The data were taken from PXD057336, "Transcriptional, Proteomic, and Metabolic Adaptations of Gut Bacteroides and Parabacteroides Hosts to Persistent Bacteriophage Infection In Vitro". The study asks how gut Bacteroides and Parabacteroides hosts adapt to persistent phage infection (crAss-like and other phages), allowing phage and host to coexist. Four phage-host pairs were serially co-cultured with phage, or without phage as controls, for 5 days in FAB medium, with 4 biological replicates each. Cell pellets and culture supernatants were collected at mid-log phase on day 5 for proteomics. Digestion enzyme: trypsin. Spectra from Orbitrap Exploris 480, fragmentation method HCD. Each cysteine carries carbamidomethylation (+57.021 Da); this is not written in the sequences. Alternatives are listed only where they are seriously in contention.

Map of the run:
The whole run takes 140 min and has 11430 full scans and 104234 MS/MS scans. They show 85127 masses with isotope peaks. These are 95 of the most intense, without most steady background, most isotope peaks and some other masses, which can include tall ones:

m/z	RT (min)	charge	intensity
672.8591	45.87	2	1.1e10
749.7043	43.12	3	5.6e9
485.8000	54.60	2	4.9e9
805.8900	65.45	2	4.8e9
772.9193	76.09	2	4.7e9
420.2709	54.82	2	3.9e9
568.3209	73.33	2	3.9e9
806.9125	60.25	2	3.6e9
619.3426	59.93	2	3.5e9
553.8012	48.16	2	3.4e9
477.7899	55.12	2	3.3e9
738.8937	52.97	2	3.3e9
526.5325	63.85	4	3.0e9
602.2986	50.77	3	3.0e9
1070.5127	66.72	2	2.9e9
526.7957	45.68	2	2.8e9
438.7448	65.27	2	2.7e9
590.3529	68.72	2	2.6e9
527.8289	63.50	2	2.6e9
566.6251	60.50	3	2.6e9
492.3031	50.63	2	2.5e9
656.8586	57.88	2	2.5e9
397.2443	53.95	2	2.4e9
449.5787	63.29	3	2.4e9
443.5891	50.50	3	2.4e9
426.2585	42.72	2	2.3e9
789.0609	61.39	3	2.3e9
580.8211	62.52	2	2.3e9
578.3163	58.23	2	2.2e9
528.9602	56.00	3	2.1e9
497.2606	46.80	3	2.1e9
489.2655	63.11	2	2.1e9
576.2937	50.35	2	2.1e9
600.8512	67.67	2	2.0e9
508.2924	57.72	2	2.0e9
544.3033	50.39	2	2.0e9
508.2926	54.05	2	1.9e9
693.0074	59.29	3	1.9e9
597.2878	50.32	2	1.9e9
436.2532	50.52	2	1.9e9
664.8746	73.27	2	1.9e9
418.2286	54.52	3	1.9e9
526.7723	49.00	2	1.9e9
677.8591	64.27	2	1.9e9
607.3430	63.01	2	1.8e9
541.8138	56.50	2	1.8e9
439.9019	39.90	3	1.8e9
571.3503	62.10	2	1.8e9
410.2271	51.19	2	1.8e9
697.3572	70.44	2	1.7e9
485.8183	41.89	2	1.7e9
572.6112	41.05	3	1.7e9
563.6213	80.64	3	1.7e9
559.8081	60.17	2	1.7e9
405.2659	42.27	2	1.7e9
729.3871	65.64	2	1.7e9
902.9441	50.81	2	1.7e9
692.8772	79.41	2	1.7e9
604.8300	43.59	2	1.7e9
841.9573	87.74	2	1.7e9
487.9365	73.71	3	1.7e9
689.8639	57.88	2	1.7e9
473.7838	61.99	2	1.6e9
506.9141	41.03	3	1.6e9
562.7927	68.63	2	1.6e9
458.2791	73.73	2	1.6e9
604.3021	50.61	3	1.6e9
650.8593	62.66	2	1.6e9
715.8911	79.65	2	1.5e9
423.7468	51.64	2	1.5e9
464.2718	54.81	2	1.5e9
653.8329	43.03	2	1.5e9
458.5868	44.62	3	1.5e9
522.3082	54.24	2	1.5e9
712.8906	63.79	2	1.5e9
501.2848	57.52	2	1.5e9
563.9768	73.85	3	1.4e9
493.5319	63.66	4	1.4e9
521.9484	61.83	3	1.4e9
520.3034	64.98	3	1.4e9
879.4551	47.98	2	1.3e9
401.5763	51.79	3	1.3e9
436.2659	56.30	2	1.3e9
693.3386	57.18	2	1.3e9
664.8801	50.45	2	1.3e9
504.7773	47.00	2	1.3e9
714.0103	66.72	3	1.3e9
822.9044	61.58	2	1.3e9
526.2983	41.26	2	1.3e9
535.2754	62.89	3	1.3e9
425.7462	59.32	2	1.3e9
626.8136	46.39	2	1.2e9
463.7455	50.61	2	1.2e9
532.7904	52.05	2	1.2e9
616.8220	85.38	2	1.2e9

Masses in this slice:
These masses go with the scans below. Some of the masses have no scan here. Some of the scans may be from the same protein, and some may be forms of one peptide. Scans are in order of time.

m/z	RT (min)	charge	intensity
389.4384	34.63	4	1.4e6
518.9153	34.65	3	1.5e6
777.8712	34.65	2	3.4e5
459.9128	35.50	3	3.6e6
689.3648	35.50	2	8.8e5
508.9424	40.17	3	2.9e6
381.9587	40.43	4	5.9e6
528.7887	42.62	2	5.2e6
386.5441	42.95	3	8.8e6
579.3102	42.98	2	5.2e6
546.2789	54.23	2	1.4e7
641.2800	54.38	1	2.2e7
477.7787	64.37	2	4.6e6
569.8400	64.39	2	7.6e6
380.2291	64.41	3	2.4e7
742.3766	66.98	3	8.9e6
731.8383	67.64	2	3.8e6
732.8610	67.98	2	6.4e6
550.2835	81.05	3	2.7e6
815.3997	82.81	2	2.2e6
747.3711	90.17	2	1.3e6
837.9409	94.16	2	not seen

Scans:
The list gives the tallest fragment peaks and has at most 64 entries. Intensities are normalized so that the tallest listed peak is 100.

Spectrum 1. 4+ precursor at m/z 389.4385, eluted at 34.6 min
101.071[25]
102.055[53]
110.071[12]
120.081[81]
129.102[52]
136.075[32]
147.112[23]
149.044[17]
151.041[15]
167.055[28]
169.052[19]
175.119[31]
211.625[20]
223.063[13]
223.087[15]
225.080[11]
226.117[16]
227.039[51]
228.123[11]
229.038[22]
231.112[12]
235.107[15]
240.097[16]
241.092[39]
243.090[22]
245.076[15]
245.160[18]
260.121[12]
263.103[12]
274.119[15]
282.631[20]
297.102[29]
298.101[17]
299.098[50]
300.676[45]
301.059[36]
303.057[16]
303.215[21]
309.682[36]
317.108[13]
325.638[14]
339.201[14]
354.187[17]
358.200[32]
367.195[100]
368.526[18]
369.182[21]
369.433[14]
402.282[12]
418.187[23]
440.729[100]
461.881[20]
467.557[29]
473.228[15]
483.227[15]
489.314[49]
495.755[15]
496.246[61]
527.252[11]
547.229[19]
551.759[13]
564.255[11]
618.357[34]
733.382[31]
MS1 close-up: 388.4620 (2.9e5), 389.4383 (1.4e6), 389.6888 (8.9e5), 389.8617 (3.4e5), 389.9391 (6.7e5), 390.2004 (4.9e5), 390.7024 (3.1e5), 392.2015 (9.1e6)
Peak assignments:
y1+	175.119
y2+	303.215
y3+	402.282
y4+	489.314
y4++	245.160
y5+	618.357
y5++	309.682
y6+	733.382
y6++	367.195
y7++	440.729
b3+	418.187
b4+	547.229
b4++	274.119
y5-H2O++	300.676
y8-H2O++	495.755
y8-NH3++	496.246
b3-CH4SO+	354.187
b4-CH4SO+	483.227
internal-FD-CO	235.107
internal-DE	245.076
internal-FD	263.103
imm(Q)	101.071
imm(E)	102.055
imm(F)	120.081
Likeliest peptide: M[Oxidation]RNEQFDESVKR
Probability: 0.99

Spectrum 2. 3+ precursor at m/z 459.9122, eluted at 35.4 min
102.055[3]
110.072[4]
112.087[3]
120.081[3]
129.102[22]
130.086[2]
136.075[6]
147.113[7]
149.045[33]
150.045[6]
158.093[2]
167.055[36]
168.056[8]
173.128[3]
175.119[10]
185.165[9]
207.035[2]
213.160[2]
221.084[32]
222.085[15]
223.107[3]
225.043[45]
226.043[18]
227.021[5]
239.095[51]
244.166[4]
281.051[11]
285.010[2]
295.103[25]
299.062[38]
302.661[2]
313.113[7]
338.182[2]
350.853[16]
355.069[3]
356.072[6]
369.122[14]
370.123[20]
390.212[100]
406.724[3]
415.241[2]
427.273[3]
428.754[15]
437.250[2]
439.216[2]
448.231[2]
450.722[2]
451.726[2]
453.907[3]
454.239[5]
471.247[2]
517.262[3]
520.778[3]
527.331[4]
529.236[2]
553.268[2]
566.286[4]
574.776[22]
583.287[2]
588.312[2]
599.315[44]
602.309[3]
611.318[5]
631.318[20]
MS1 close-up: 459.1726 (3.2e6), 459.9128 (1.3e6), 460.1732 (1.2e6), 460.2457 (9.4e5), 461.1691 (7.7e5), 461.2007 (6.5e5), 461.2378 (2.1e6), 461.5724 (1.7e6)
Peak assignments:
y1+	175.119
y2+	338.182
y3+	437.250
y6++	390.212
y8+++	350.853
y9++	583.287
b2+	213.160
b5+	599.315
b7++	406.724
b8++	471.247
b9++	520.778
b10++	602.309
y1-NH3+	158.093
y7-NH3++	439.216
y8-NH3++	517.262
y9-NH3++	574.776
y10-NH3++	631.318
a2+	185.165
parent-H2O+++	453.907
parent-NH3+++	454.239
imm(E)	102.055
imm(R-NH3)	112.087
imm(Y)	136.075
Likeliest peptide: VIDRDGREVYR
Probability: 0.99

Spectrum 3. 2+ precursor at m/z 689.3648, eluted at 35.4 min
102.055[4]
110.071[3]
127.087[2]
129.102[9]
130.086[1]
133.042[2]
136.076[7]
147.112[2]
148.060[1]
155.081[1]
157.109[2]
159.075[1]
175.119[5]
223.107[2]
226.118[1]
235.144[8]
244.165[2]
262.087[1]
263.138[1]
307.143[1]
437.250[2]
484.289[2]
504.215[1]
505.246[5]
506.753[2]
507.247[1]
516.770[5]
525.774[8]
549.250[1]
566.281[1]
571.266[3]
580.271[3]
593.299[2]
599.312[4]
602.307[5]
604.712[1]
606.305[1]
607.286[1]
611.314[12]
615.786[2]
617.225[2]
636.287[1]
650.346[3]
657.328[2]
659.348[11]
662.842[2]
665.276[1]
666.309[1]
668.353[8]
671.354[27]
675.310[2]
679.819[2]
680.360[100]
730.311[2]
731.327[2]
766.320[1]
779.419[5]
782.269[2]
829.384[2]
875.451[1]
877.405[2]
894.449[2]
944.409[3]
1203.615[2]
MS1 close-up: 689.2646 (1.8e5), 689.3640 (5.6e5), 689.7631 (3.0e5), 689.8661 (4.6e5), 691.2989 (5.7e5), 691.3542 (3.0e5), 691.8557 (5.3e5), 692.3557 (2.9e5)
Same neutral mass as scan 2, in a different charge state and at about the same time. The peaks in common include scan 2's b5+, b10++, y1+ and y3+.
Peak assignments:
y1+	175.119
y3+	437.250
y6+	779.419
y7+	894.449
y8++	525.774
b4+	484.289
b5+	599.312
b10+	1203.615
b10++	602.307
y1-H2O+	157.109
y7-NH3+	877.405
y8-H2O++	516.770
b10-H2O++	593.299
parent-H2O++	680.360
internal-VY-CO	235.144
internal-VY	263.138
imm(E)	102.055
imm(Y)	136.076
Likeliest peptide: VIDRDGREVYR
Probability: 0.95

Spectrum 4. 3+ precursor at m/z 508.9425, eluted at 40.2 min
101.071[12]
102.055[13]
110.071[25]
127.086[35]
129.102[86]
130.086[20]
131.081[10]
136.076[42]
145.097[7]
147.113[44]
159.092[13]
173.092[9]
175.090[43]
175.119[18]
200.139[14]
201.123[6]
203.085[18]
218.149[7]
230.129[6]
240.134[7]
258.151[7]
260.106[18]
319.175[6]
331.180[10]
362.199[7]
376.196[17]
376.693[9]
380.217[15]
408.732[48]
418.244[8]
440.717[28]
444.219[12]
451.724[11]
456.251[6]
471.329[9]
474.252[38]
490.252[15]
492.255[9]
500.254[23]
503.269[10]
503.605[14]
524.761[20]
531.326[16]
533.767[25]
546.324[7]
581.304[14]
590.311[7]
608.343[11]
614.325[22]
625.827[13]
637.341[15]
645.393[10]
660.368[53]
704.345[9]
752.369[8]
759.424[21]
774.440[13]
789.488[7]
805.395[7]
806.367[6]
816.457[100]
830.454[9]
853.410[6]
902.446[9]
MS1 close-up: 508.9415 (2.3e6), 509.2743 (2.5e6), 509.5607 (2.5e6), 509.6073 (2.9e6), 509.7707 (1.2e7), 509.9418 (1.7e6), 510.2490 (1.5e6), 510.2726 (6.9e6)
Peak assignments:
y1+	147.113
y5+	546.324
y6+	645.393
y7+	774.440
y8++	456.251
b5+	614.325
b6++	376.196
b7++	440.717
b8++	490.252
b9++	533.767
b10++	590.311
b11++	625.827
y1-H2O+	129.102
y1-NH3+	130.086
b9-H2O++	524.761
b10-H2O++	581.304
parent-NH3+++	503.269
imm(Q)	101.071
imm(E)	102.055
imm(H)	110.071
parent-NH3+++ isotope	503.605
Likeliest peptide: RSQLEHEVSLAQK
Probability: 0.99
Another precursor seems to contribute: AMGVELKDR (2+), giving y1+ 175.119, b2+ 203.085, b3+ 260.106, y4+ 531.326, y5+ 660.368, y7+ 816.457

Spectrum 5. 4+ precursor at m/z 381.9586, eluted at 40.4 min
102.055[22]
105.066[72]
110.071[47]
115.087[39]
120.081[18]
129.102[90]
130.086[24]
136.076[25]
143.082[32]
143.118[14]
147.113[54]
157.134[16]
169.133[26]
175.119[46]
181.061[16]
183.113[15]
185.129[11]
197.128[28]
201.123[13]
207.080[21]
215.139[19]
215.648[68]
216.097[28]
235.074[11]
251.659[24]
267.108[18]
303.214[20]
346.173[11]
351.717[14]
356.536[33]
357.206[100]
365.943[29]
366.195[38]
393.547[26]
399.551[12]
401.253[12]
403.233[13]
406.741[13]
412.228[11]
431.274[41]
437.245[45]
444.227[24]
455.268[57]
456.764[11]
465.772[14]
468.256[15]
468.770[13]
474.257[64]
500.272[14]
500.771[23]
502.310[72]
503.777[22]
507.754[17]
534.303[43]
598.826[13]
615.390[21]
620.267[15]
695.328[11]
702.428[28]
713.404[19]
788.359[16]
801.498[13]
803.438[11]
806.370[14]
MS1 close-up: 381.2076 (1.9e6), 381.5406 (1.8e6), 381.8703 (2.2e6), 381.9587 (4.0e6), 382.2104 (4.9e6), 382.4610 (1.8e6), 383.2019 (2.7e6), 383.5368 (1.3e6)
Peak assignments:
y1+	175.119
y2+	303.214
y3+	431.274
y4+	502.310
y4++	251.659
y5+	615.390
y6+	702.428
y6++	351.717
y7+	801.498
y7++	401.253
y8++	465.772
y9++	534.303
y9+++	356.536
y10++	598.826
y10+++	399.551
y11+++	437.245
b2+	216.097
y8-H2O++	456.764
b7-NH3+	806.370
imm(E)	102.055
imm(H)	110.071
Likeliest peptide: SQLEHEVSLAQKR
Probability: 0.99

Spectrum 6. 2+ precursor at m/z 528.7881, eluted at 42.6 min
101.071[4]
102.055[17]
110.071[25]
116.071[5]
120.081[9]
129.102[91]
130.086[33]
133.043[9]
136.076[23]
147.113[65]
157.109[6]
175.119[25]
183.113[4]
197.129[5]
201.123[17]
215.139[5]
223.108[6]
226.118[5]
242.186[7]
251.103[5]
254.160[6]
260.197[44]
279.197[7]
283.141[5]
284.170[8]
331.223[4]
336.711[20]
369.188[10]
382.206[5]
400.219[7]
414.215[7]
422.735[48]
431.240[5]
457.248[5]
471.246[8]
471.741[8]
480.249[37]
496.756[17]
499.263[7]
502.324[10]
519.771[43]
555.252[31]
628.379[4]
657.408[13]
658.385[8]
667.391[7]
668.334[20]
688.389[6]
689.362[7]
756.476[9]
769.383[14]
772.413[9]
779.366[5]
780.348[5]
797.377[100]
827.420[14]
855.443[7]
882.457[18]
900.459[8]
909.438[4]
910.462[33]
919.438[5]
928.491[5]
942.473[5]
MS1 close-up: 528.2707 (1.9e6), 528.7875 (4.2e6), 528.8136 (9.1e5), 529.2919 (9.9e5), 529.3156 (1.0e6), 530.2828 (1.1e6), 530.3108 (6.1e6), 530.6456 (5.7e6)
Peak assignments:
y1+	147.113
y2+	260.197
y4+	502.324
y6+	688.389
y8+	900.459
b2+	254.160
b3+	369.188
b5+	555.252
b6+	668.334
b7+	797.377
b8+	910.462
y1-H2O+	129.102
y1-NH3+	130.086
y2-H2O+	242.186
y8-H2O+	882.457
b7-H2O+	779.366
b7-NH3+	780.348
a7+	769.383
internal-DLEL	471.246
imm(E)	102.055
Likeliest peptide: RPDADLELK
Probability: 0.99

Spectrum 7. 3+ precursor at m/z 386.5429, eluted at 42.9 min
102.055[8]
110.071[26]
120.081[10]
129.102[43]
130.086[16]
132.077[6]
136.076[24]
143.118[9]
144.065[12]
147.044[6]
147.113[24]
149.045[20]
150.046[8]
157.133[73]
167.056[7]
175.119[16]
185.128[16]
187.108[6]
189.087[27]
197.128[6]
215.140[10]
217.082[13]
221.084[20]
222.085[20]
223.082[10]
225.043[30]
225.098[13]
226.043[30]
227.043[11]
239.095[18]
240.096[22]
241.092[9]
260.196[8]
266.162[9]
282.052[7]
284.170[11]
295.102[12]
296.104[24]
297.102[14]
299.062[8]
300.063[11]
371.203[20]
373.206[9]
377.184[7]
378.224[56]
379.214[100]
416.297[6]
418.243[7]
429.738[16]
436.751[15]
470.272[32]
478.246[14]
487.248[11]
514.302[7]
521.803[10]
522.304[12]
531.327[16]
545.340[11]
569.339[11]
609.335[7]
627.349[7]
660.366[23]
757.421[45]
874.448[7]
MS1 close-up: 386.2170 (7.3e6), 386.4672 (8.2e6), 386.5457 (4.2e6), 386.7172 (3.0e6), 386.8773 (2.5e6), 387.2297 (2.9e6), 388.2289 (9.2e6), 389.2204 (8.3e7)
Peak assignments:
y1+	175.119
y3+	416.297
y4+	545.340
y5+	660.366
y6+	757.421
y6++	379.214
y7++	429.738
y8++	487.248
b2+	185.128
y8-H2O++	478.246
a2+	157.133
imm(E)	102.055
Likeliest peptide: ALDTPDELKR
Probability: 0.99

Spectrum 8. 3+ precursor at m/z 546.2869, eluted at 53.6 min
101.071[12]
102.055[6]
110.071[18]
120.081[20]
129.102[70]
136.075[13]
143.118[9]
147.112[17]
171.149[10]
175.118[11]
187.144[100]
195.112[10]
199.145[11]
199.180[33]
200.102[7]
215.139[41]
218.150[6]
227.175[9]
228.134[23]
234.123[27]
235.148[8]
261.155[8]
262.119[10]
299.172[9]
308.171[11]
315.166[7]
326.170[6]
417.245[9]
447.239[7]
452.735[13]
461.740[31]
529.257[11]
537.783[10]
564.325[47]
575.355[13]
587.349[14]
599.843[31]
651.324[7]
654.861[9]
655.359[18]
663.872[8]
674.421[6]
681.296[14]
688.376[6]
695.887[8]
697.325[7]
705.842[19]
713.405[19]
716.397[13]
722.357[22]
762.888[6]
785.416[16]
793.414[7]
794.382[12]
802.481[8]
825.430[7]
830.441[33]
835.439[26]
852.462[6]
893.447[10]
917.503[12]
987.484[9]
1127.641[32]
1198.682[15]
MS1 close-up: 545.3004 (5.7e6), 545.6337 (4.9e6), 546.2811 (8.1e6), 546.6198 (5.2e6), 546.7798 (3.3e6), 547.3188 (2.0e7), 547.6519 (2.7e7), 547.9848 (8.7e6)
Peak assignments:
y1+	147.112
y2+	261.155
y3+	447.239
y6+	688.376
y7+	825.430
y13++	705.842
b2+	227.175
y1-H2O+	129.102
y13-NH3++	697.325
a2+	199.180
imm(Q)	101.071
imm(E)	102.055
imm(H)	110.071
Likeliest peptide: IIEDAAQAHGAIWNK
Probability: 0.90

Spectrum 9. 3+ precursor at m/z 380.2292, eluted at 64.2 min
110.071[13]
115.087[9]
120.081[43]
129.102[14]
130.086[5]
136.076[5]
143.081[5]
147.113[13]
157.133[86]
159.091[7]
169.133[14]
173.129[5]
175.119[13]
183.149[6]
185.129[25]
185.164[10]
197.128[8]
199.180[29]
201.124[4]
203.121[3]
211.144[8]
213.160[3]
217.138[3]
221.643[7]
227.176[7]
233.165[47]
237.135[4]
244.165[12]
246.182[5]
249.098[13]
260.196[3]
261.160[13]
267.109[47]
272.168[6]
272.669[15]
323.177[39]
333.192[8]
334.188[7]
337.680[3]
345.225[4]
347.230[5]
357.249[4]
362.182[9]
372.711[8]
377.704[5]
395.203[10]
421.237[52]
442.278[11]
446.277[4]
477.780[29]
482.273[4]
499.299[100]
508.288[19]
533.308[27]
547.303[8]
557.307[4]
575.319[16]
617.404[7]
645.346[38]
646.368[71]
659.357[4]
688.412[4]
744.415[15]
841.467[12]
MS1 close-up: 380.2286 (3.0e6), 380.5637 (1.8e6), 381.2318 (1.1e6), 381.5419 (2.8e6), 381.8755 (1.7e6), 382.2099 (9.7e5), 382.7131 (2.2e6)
Peak assignments:
y1+	175.119
y3+	395.203
y4+	508.288
y5+	645.346
y5++	323.177
y6+	744.415
y6++	372.711
y7+	841.467
y7++	421.237
y8++	477.780
b2+	185.129
a2+	157.133
internal-PVH	334.188
imm(H)	110.071
imm(Y)	136.076
Likeliest peptide: AILPVHLYGR
Probability: 0.99

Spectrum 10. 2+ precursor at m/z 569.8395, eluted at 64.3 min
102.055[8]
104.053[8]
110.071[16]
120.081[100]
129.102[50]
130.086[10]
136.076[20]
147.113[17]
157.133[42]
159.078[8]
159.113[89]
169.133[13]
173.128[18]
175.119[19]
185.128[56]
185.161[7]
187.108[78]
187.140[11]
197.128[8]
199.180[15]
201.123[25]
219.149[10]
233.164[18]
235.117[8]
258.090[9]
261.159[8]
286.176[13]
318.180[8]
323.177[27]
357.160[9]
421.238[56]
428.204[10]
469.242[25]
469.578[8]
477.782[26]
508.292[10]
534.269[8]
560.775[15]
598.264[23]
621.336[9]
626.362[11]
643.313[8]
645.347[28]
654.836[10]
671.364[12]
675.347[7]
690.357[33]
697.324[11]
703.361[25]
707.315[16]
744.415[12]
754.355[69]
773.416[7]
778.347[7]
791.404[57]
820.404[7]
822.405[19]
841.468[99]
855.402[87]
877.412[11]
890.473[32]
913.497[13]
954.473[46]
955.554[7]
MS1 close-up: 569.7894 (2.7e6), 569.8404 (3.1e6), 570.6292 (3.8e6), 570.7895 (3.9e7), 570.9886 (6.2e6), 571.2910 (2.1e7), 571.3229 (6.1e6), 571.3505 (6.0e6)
The same neutral mass as scan 9, at another charge and at about the same time. Recurring here: that scan's y1+, y4+, y5+, y5++, y6+, y7+, y7++ and y8++.
Peak assignments:
y1+	175.119
y4+	508.292
y5+	645.347
y5++	323.177
y6+	744.415
y7+	841.468
y7++	421.238
y8++	477.782
b2+	185.128
a2+	157.133
imm(H)	110.071
imm(Y)	136.076
Likeliest peptide: AILPVHLYGR
Probability: 0.99
Another precursor seems to contribute: SVVTGVEM[Oxidation]FR (2+), giving b2+ 187.108, b3+ 286.176, y4+ 598.264, y6+ 754.355, y7+ 855.402, y8+ 954.473

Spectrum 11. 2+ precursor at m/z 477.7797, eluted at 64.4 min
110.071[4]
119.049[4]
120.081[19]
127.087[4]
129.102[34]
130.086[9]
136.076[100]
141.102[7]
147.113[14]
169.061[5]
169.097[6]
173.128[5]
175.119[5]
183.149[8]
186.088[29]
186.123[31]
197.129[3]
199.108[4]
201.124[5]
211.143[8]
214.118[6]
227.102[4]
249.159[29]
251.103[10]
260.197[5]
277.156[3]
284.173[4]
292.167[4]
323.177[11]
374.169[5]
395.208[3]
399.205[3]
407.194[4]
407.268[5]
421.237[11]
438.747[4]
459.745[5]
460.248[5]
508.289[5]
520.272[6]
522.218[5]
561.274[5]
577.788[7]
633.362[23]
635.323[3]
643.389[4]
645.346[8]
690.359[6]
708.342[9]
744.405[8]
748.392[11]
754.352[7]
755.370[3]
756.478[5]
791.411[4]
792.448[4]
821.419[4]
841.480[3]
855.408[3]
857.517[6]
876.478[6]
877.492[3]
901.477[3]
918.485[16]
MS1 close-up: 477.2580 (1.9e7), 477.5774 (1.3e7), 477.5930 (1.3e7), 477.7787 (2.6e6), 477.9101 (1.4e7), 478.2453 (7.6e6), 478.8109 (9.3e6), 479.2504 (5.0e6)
Relative to scan 10, the neutral mass is about 184.12 Da lighter. The two peak together, so the shorter may have broken off the longer in the ion source. The peaks in common include that scan's y1+, y4+, y5+, y5++, y6+, y7+ and y7++.
Peak assignments:
y1+	175.119
y3+	395.208
y4+	508.289
y5+	645.346
y5++	323.177
y6+	744.405
y7+	841.480
y7++	421.237
b2+	211.143
a2+	183.149
imm(H)	110.071
imm(Y)	136.076
Likeliest peptide: LPVHLYGR
Probability: 0.85
Competing matches: another sequence or form, 0.15

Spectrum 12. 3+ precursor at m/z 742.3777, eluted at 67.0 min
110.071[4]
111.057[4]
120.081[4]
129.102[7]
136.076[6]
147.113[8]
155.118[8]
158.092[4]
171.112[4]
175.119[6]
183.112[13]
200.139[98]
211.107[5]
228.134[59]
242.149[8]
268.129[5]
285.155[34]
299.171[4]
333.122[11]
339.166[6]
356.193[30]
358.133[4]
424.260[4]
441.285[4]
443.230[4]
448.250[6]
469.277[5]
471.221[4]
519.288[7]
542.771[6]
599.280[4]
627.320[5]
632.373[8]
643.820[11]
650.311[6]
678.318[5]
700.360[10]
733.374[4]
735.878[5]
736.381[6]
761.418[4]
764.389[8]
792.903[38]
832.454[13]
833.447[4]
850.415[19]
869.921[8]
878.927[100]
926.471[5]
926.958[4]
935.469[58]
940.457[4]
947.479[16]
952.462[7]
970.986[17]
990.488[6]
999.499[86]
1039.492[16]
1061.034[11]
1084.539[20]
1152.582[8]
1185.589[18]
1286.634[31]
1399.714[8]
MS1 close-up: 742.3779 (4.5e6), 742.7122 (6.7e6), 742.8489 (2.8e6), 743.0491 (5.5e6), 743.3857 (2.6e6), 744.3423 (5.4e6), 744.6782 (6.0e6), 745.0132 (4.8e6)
Peak assignments:
y1+	175.119
y4+	448.250
y5+	519.288
y6+	632.373
y7+	761.418
y8+	832.454
y9+	947.479
y10+	1084.539
y10++	542.771
y11+	1185.589
y12+	1286.634
y12++	643.820
y13+	1399.714
y13++	700.360
y14++	735.878
y15++	764.389
y16++	792.903
y17++	850.415
y18++	878.927
y19++	935.469
y20++	970.986
y21++	999.499
b2+	228.134
b3+	285.155
b4+	356.193
b5+	469.277
b21++	990.488
y1-NH3+	158.092
y18-H2O++	869.921
y19-H2O++	926.471
y19-NH3++	926.958
b2-NH3+	211.107
b3-NH3+	268.129
b4-NH3+	339.166
a2+	200.139
a5+	441.285
internal-LG	171.112
internal-LGA	242.149
internal-GALG	299.171
imm(H)	110.071
y14++ isotope	736.381
Likeliest peptide: NLGALGDGGAITTHDAELATTAR
Probability: 0.99
Another precursor seems to contribute: NAM[Oxidation]LSNM[Oxidation]ACSLIK (2+), giving y1+ 147.113, b3+ 333.122, y8+ 952.462, y9+ 1039.492, y10+ 1152.582

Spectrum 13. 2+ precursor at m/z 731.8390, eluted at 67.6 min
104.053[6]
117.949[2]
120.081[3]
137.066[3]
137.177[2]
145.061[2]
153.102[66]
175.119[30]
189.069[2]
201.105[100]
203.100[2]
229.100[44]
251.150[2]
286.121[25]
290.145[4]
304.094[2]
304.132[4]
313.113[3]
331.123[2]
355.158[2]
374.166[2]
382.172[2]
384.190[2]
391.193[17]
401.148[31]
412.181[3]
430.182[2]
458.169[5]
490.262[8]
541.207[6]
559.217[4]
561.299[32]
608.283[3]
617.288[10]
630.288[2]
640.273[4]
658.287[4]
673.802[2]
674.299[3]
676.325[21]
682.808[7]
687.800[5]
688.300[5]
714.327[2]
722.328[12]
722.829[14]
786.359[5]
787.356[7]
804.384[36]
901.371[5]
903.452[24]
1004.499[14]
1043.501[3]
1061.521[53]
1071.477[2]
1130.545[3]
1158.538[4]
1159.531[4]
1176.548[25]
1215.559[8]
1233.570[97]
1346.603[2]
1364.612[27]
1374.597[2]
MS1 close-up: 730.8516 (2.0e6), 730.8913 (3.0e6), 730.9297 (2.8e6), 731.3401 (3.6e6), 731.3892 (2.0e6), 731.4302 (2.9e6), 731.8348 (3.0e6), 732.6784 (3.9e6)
Peak assignments: -
Likeliest peptide: no reliable match

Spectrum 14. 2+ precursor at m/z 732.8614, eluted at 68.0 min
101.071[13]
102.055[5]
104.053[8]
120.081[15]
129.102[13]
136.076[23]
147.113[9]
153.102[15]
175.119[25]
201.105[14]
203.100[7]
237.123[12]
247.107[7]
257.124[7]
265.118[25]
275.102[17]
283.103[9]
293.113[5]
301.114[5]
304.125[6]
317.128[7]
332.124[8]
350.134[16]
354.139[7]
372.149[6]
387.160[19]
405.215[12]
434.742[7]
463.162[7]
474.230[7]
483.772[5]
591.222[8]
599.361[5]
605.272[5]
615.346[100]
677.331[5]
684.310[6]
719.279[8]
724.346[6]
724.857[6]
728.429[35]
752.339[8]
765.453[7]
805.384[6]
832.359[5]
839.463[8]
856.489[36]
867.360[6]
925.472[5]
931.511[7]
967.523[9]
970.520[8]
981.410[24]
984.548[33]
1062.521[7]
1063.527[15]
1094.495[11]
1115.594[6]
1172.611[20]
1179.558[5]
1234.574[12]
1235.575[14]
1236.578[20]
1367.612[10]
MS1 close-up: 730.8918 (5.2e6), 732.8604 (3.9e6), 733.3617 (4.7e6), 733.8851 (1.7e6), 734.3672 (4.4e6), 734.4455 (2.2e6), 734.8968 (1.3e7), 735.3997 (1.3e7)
Peak assignments:
y1+	175.119
y5+	615.346
y6+	728.429
y7+	856.489
y8+	984.548
y9+	1115.594
y10+	1172.611
b2+	293.113
b3+	350.134
y7-NH3+	839.463
y8-NH3+	967.523
y8-H2O++	483.772
b2-H2O+	275.102
b3-H2O+	332.124
b4-H2O+	463.162
b5-H2O+	591.222
b6-H2O+	719.279
b7-H2O+	832.359
a1+	102.055
a2+	265.118
parent-NH3++	724.346
internal-QQ	257.124
internal-GMQ	317.128
imm(Q)	101.071
imm(M)	104.053
imm(Y)	136.076
Likeliest peptide: EYGMQQLPITER
Probability: 0.99

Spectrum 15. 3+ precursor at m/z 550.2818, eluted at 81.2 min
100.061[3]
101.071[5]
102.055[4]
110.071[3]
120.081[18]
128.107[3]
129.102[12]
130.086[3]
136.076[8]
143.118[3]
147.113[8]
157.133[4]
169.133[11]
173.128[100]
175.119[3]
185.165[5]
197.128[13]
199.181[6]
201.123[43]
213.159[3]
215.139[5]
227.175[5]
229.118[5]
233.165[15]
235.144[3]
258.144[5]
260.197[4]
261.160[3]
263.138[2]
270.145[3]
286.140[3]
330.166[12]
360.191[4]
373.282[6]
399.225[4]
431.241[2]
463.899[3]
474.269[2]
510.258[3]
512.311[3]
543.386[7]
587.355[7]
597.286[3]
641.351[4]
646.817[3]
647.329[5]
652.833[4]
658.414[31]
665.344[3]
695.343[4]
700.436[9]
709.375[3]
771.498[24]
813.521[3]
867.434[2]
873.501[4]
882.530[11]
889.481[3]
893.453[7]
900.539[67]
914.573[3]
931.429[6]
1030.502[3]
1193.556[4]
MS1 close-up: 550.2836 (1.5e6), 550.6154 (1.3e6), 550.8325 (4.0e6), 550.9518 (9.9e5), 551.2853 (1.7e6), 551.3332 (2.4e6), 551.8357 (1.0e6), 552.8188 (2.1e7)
Peak assignments:
y1+	147.113
y3+	431.241
y5+	665.344
y7+	893.453
y11++	646.817
b3+	258.144
y1-H2O+	129.102
y1-NH3+	130.086
imm(H)	110.071
imm(F)	120.081
imm(Y)	136.076
Likeliest peptide: SGLVDNGIDLAYHFK
Probability: 0.90

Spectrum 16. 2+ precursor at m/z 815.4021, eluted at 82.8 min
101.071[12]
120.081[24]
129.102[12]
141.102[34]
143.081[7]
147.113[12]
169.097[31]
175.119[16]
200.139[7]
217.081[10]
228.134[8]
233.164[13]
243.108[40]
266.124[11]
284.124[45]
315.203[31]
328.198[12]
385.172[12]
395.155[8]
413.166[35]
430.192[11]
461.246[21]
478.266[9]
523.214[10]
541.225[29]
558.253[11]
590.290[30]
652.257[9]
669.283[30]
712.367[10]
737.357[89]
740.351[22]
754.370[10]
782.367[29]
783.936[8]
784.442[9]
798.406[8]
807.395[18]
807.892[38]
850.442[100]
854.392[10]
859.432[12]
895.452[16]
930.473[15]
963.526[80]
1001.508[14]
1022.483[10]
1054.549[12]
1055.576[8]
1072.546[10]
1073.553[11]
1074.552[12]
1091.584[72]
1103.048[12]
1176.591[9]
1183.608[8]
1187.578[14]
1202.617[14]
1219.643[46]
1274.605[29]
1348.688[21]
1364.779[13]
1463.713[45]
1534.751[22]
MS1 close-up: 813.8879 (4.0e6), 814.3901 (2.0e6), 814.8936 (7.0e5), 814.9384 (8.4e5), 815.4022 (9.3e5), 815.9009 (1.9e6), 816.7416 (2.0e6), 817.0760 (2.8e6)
Peak assignments:
y1+	147.113
y3+	315.203
y4+	478.266
y6+	712.367
y7+	859.432
y8+	930.473
y9+	1001.508
y10+	1072.546
y11+	1187.578
y12+	1274.605
b3+	243.108
b6+	558.253
y1-H2O+	129.102
y2-H2O+	200.139
b6-NH3+	541.225
a2+	101.071
internal-NLSD	430.192
imm(F)	120.081
y10+ isotope	1073.553
y10+ 2nd isotope	1074.552
Likeliest peptide: AGNLSDAAAFSFYPAK
Probability: 0.99

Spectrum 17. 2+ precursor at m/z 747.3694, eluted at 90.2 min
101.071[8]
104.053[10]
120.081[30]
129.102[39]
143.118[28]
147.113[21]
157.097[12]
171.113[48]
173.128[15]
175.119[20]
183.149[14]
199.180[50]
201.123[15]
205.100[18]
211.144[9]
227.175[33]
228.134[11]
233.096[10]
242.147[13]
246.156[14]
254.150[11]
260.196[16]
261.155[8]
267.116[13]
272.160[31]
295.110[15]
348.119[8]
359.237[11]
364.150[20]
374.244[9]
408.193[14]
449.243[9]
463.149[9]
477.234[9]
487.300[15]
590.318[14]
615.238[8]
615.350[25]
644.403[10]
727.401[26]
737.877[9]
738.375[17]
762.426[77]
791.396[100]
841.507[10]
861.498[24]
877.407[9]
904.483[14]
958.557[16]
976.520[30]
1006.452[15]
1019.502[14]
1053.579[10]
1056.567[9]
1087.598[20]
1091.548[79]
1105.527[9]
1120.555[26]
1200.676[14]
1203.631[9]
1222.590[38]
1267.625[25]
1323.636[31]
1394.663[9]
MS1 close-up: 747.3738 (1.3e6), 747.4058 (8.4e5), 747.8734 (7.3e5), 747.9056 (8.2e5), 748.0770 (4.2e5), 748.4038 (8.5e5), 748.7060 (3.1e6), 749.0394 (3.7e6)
Peak assignments:
y1+	175.119
y2+	246.156
y3+	359.237
y4+	487.300
y6+	762.426
y7+	861.498
y8+	976.520
y9+	1091.548
y10+	1222.590
y11+	1323.636
y12+	1394.663
b2+	171.113
b3+	272.160
b3-H2O+	254.150
b6-H2O+	615.238
a2+	143.118
parent-H2O++	738.375
internal-TM-CO	205.100
internal-TM	233.096
internal-QL	242.147
internal-TMDD	463.149
imm(Q)	101.071
imm(M)	104.053
imm(F)	120.081
Likeliest peptide: VATMDDVFQQLAR
Probability: 0.90
Another precursor seems to contribute: ILFTDIPSAEM[Oxidation]IK (2+), giving y1+ 147.113, b2+ 227.175, y2+ 260.196, b3+ 374.244, b5+ 590.318, y7+ 791.396, y8+ 904.483, y9+ 1019.502, y10+ 1120.555, y11+ 1267.625

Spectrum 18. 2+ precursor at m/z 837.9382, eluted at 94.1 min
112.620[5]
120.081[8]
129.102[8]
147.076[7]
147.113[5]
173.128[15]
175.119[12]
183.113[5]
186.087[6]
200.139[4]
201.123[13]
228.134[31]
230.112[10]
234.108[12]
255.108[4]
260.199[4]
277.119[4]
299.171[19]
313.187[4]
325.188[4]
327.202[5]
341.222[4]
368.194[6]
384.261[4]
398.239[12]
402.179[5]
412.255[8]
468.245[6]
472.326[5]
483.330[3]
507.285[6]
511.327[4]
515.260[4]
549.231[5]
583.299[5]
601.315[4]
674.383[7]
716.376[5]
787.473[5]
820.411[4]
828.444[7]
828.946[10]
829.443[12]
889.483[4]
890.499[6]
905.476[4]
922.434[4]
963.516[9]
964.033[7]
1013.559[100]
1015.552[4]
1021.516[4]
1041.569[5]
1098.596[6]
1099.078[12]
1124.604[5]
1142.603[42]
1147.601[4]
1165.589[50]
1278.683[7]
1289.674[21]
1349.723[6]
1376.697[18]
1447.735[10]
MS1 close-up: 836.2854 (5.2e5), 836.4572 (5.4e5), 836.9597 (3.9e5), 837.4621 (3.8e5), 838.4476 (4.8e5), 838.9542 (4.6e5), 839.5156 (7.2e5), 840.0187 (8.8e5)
Peak assignments:
y1+	175.119
y4+	472.326
y6+	674.383
y7+	787.473
y9+	1013.559
y9++	507.285
y10+	1142.603
y11+	1289.674
y12+	1376.697
y13+	1447.735
b2+	228.134
b3+	299.171
y3-NH3+	384.261
y10-H2O+	1124.604
b4-H2O+	368.194
b5-H2O+	515.260
a2+	200.139
internal-LS-CO	173.128
internal-LS-H2O	183.113
internal-NA	186.087
internal-LS	201.123
internal-FE	277.119
imm(F)	120.081
Likeliest peptide: INASFEPELSDALLR
Probability: 0.99
Another precursor seems to contribute: GAVVALPYGVEGFATPK (2+), giving y1+ 147.113, b4+ 327.202, b5+ 398.239, b6+ 511.327, y9+ 905.476, y11+ 1165.589

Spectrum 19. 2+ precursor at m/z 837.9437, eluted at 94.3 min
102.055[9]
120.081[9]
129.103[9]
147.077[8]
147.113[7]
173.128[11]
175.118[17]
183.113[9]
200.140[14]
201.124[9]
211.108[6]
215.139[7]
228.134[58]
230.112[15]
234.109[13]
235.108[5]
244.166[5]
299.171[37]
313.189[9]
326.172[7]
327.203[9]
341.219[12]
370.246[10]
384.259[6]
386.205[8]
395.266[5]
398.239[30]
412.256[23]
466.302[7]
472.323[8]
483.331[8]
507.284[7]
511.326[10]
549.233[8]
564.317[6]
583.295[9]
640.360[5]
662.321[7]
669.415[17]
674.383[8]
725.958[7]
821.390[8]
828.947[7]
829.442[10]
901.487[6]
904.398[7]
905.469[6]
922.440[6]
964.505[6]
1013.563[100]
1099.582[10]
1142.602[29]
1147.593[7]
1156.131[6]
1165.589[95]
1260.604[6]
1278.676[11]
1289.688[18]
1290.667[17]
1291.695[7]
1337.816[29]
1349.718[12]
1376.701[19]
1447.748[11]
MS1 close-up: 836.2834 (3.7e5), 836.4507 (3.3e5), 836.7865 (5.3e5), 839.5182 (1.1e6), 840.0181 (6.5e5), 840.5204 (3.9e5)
The same precursor as scan 18 and at about the same time. The peaks in common include scan 18's y4+, y6+, y9+, y9++, y10+, y11+, y12+ and y13+.
Peak assignments:
y1+	175.118
y4+	472.323
y6+	674.383
y9+	1013.563
y9++	507.284
y10+	1142.602
y11+	1289.688
y12+	1376.701
y13+	1447.748
b2+	228.134
b3+	299.171
b4+	386.205
b6+	662.321
y3-NH3+	384.259
b2-NH3+	211.108
a2+	200.140
parent-H2O++	828.947
internal-LS-CO	173.128
internal-LS-H2O	183.113
internal-LS	201.124
internal-SF	235.108
imm(E)	102.055
imm(F)	120.081
parent-H2O++ isotope	829.442
Likeliest peptide: INASFEPELSDALLR
Probability: 0.90
Another precursor seems to contribute: GAVVALPYGVEGFATPK (2+), giving y1+ 147.113, y2+ 244.166, b4+ 327.203, b5+ 398.239, b6+ 511.326, y9+ 905.469, y11+ 1165.589, y12+ 1278.676, y13+ 1349.718

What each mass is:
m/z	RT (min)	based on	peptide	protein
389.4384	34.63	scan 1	M[Oxidation]RNEQFDESVKR	histidine kinase (A0A6N2VLL6)
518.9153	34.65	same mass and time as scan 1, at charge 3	M[Oxidation]RNEQFDESVKR	histidine kinase (A0A6N2VLL6)
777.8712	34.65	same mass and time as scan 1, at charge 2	M[Oxidation]RNEQFDESVKR	histidine kinase (A0A6N2VLL6)
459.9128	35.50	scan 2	VIDRDGREVYR	histidine kinase (A0A6N2VLL6)
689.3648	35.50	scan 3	VIDRDGREVYR	histidine kinase (A0A6N2VLL6)
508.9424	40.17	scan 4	RSQLEHEVSLAQK	Uncharacterized protein (A0A6N2U4Y0)
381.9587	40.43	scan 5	SQLEHEVSLAQKR	Uncharacterized protein (A0A6N2U4Y0)
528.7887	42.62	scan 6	RPDADLELK	histidine kinase (A0A6N2VLL6)
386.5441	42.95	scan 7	ALDTPDELKR	ABC transporter ATP-binding protein (A0AAQ0RTZ2)
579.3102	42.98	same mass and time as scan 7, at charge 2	ALDTPDELKR	ABC transporter ATP-binding protein (A0AAQ0RTZ2)
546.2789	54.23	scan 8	IIEDAAQAHGAIWNK	dTDP-3-amino-3,6-dideoxy-alpha-D-galactopyranose transaminase (A0A6N2X8Z0)
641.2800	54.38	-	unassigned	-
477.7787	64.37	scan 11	LPVHLYGR	dTDP-3-amino-3,6-dideoxy-alpha-D-galactopyranose transaminase (A0A6N2X8Z0)
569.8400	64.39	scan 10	AILPVHLYGR	dTDP-3-amino-3,6-dideoxy-alpha-D-galactopyranose transaminase (A0A6N2X8Z0)
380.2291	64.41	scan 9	AILPVHLYGR	dTDP-3-amino-3,6-dideoxy-alpha-D-galactopyranose transaminase (A0A6N2X8Z0)
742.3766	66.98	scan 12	NLGALGDGGAITTHDAELATTAR	dTDP-3-amino-3,6-dideoxy-alpha-D-galactopyranose transaminase (A0A6N2X8Z0)
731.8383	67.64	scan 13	unassigned	-
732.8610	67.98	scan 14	EYGMQQLPITER	dTDP-3-amino-3,6-dideoxy-alpha-D-galactopyranose transaminase (A0A6N2X8Z0)
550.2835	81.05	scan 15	SGLVDNGIDLAYHFK	histidine kinase (A0A6N2VLL6)
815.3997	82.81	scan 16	AGNLSDAAAFSFYPAK	dTDP-3-amino-3,6-dideoxy-alpha-D-galactopyranose transaminase (A0A6N2X8Z0)
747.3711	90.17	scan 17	VATMDDVFQQLAR	ABC transporter ATP-binding protein (A0AAQ0RTZ2)
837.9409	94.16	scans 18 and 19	INASFEPELSDALLR	dTDP-3-amino-3,6-dideoxy-alpha-D-galactopyranose transaminase (A0A6N2X8Z0)

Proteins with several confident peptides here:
- Scans 1, 2, 3, 6 and 15: 4 peptides of histidine kinase (phoR_6, A0A6N2VLL6, Bacteroides intestinalis). These scans cover residues 34-45, 182-207 and 419-427 of its 513 residues.
- Scans 4 and 5: 2 peptides of Uncharacterized protein (BILFYP9_01882, A0A6N2U4Y0, Bacteroides intestinalis). These scans cover residues 4-17 of its 56 residues.
- Scans 7 and 17: 2 peptides of ABC transporter ATP-binding protein (DWX27_05745, A0AAQ0RTZ2, Bacteroides intestinalis). These scans cover residues 454-463 and 467-479 of its 486 residues.
- Scans 8, 9, 10, 11, 12, 14, 16, 18 and 19: 7 peptides of dTDP-3-amino-3,6-dideoxy-alpha-D-galactopyranose transaminase (fdtB_2, A0A6N2X8Z0, Bacteroides intestinalis). These scans cover residues 10-24, 130-139, 157-171, 183-221 and 339-350 of its 380 residues.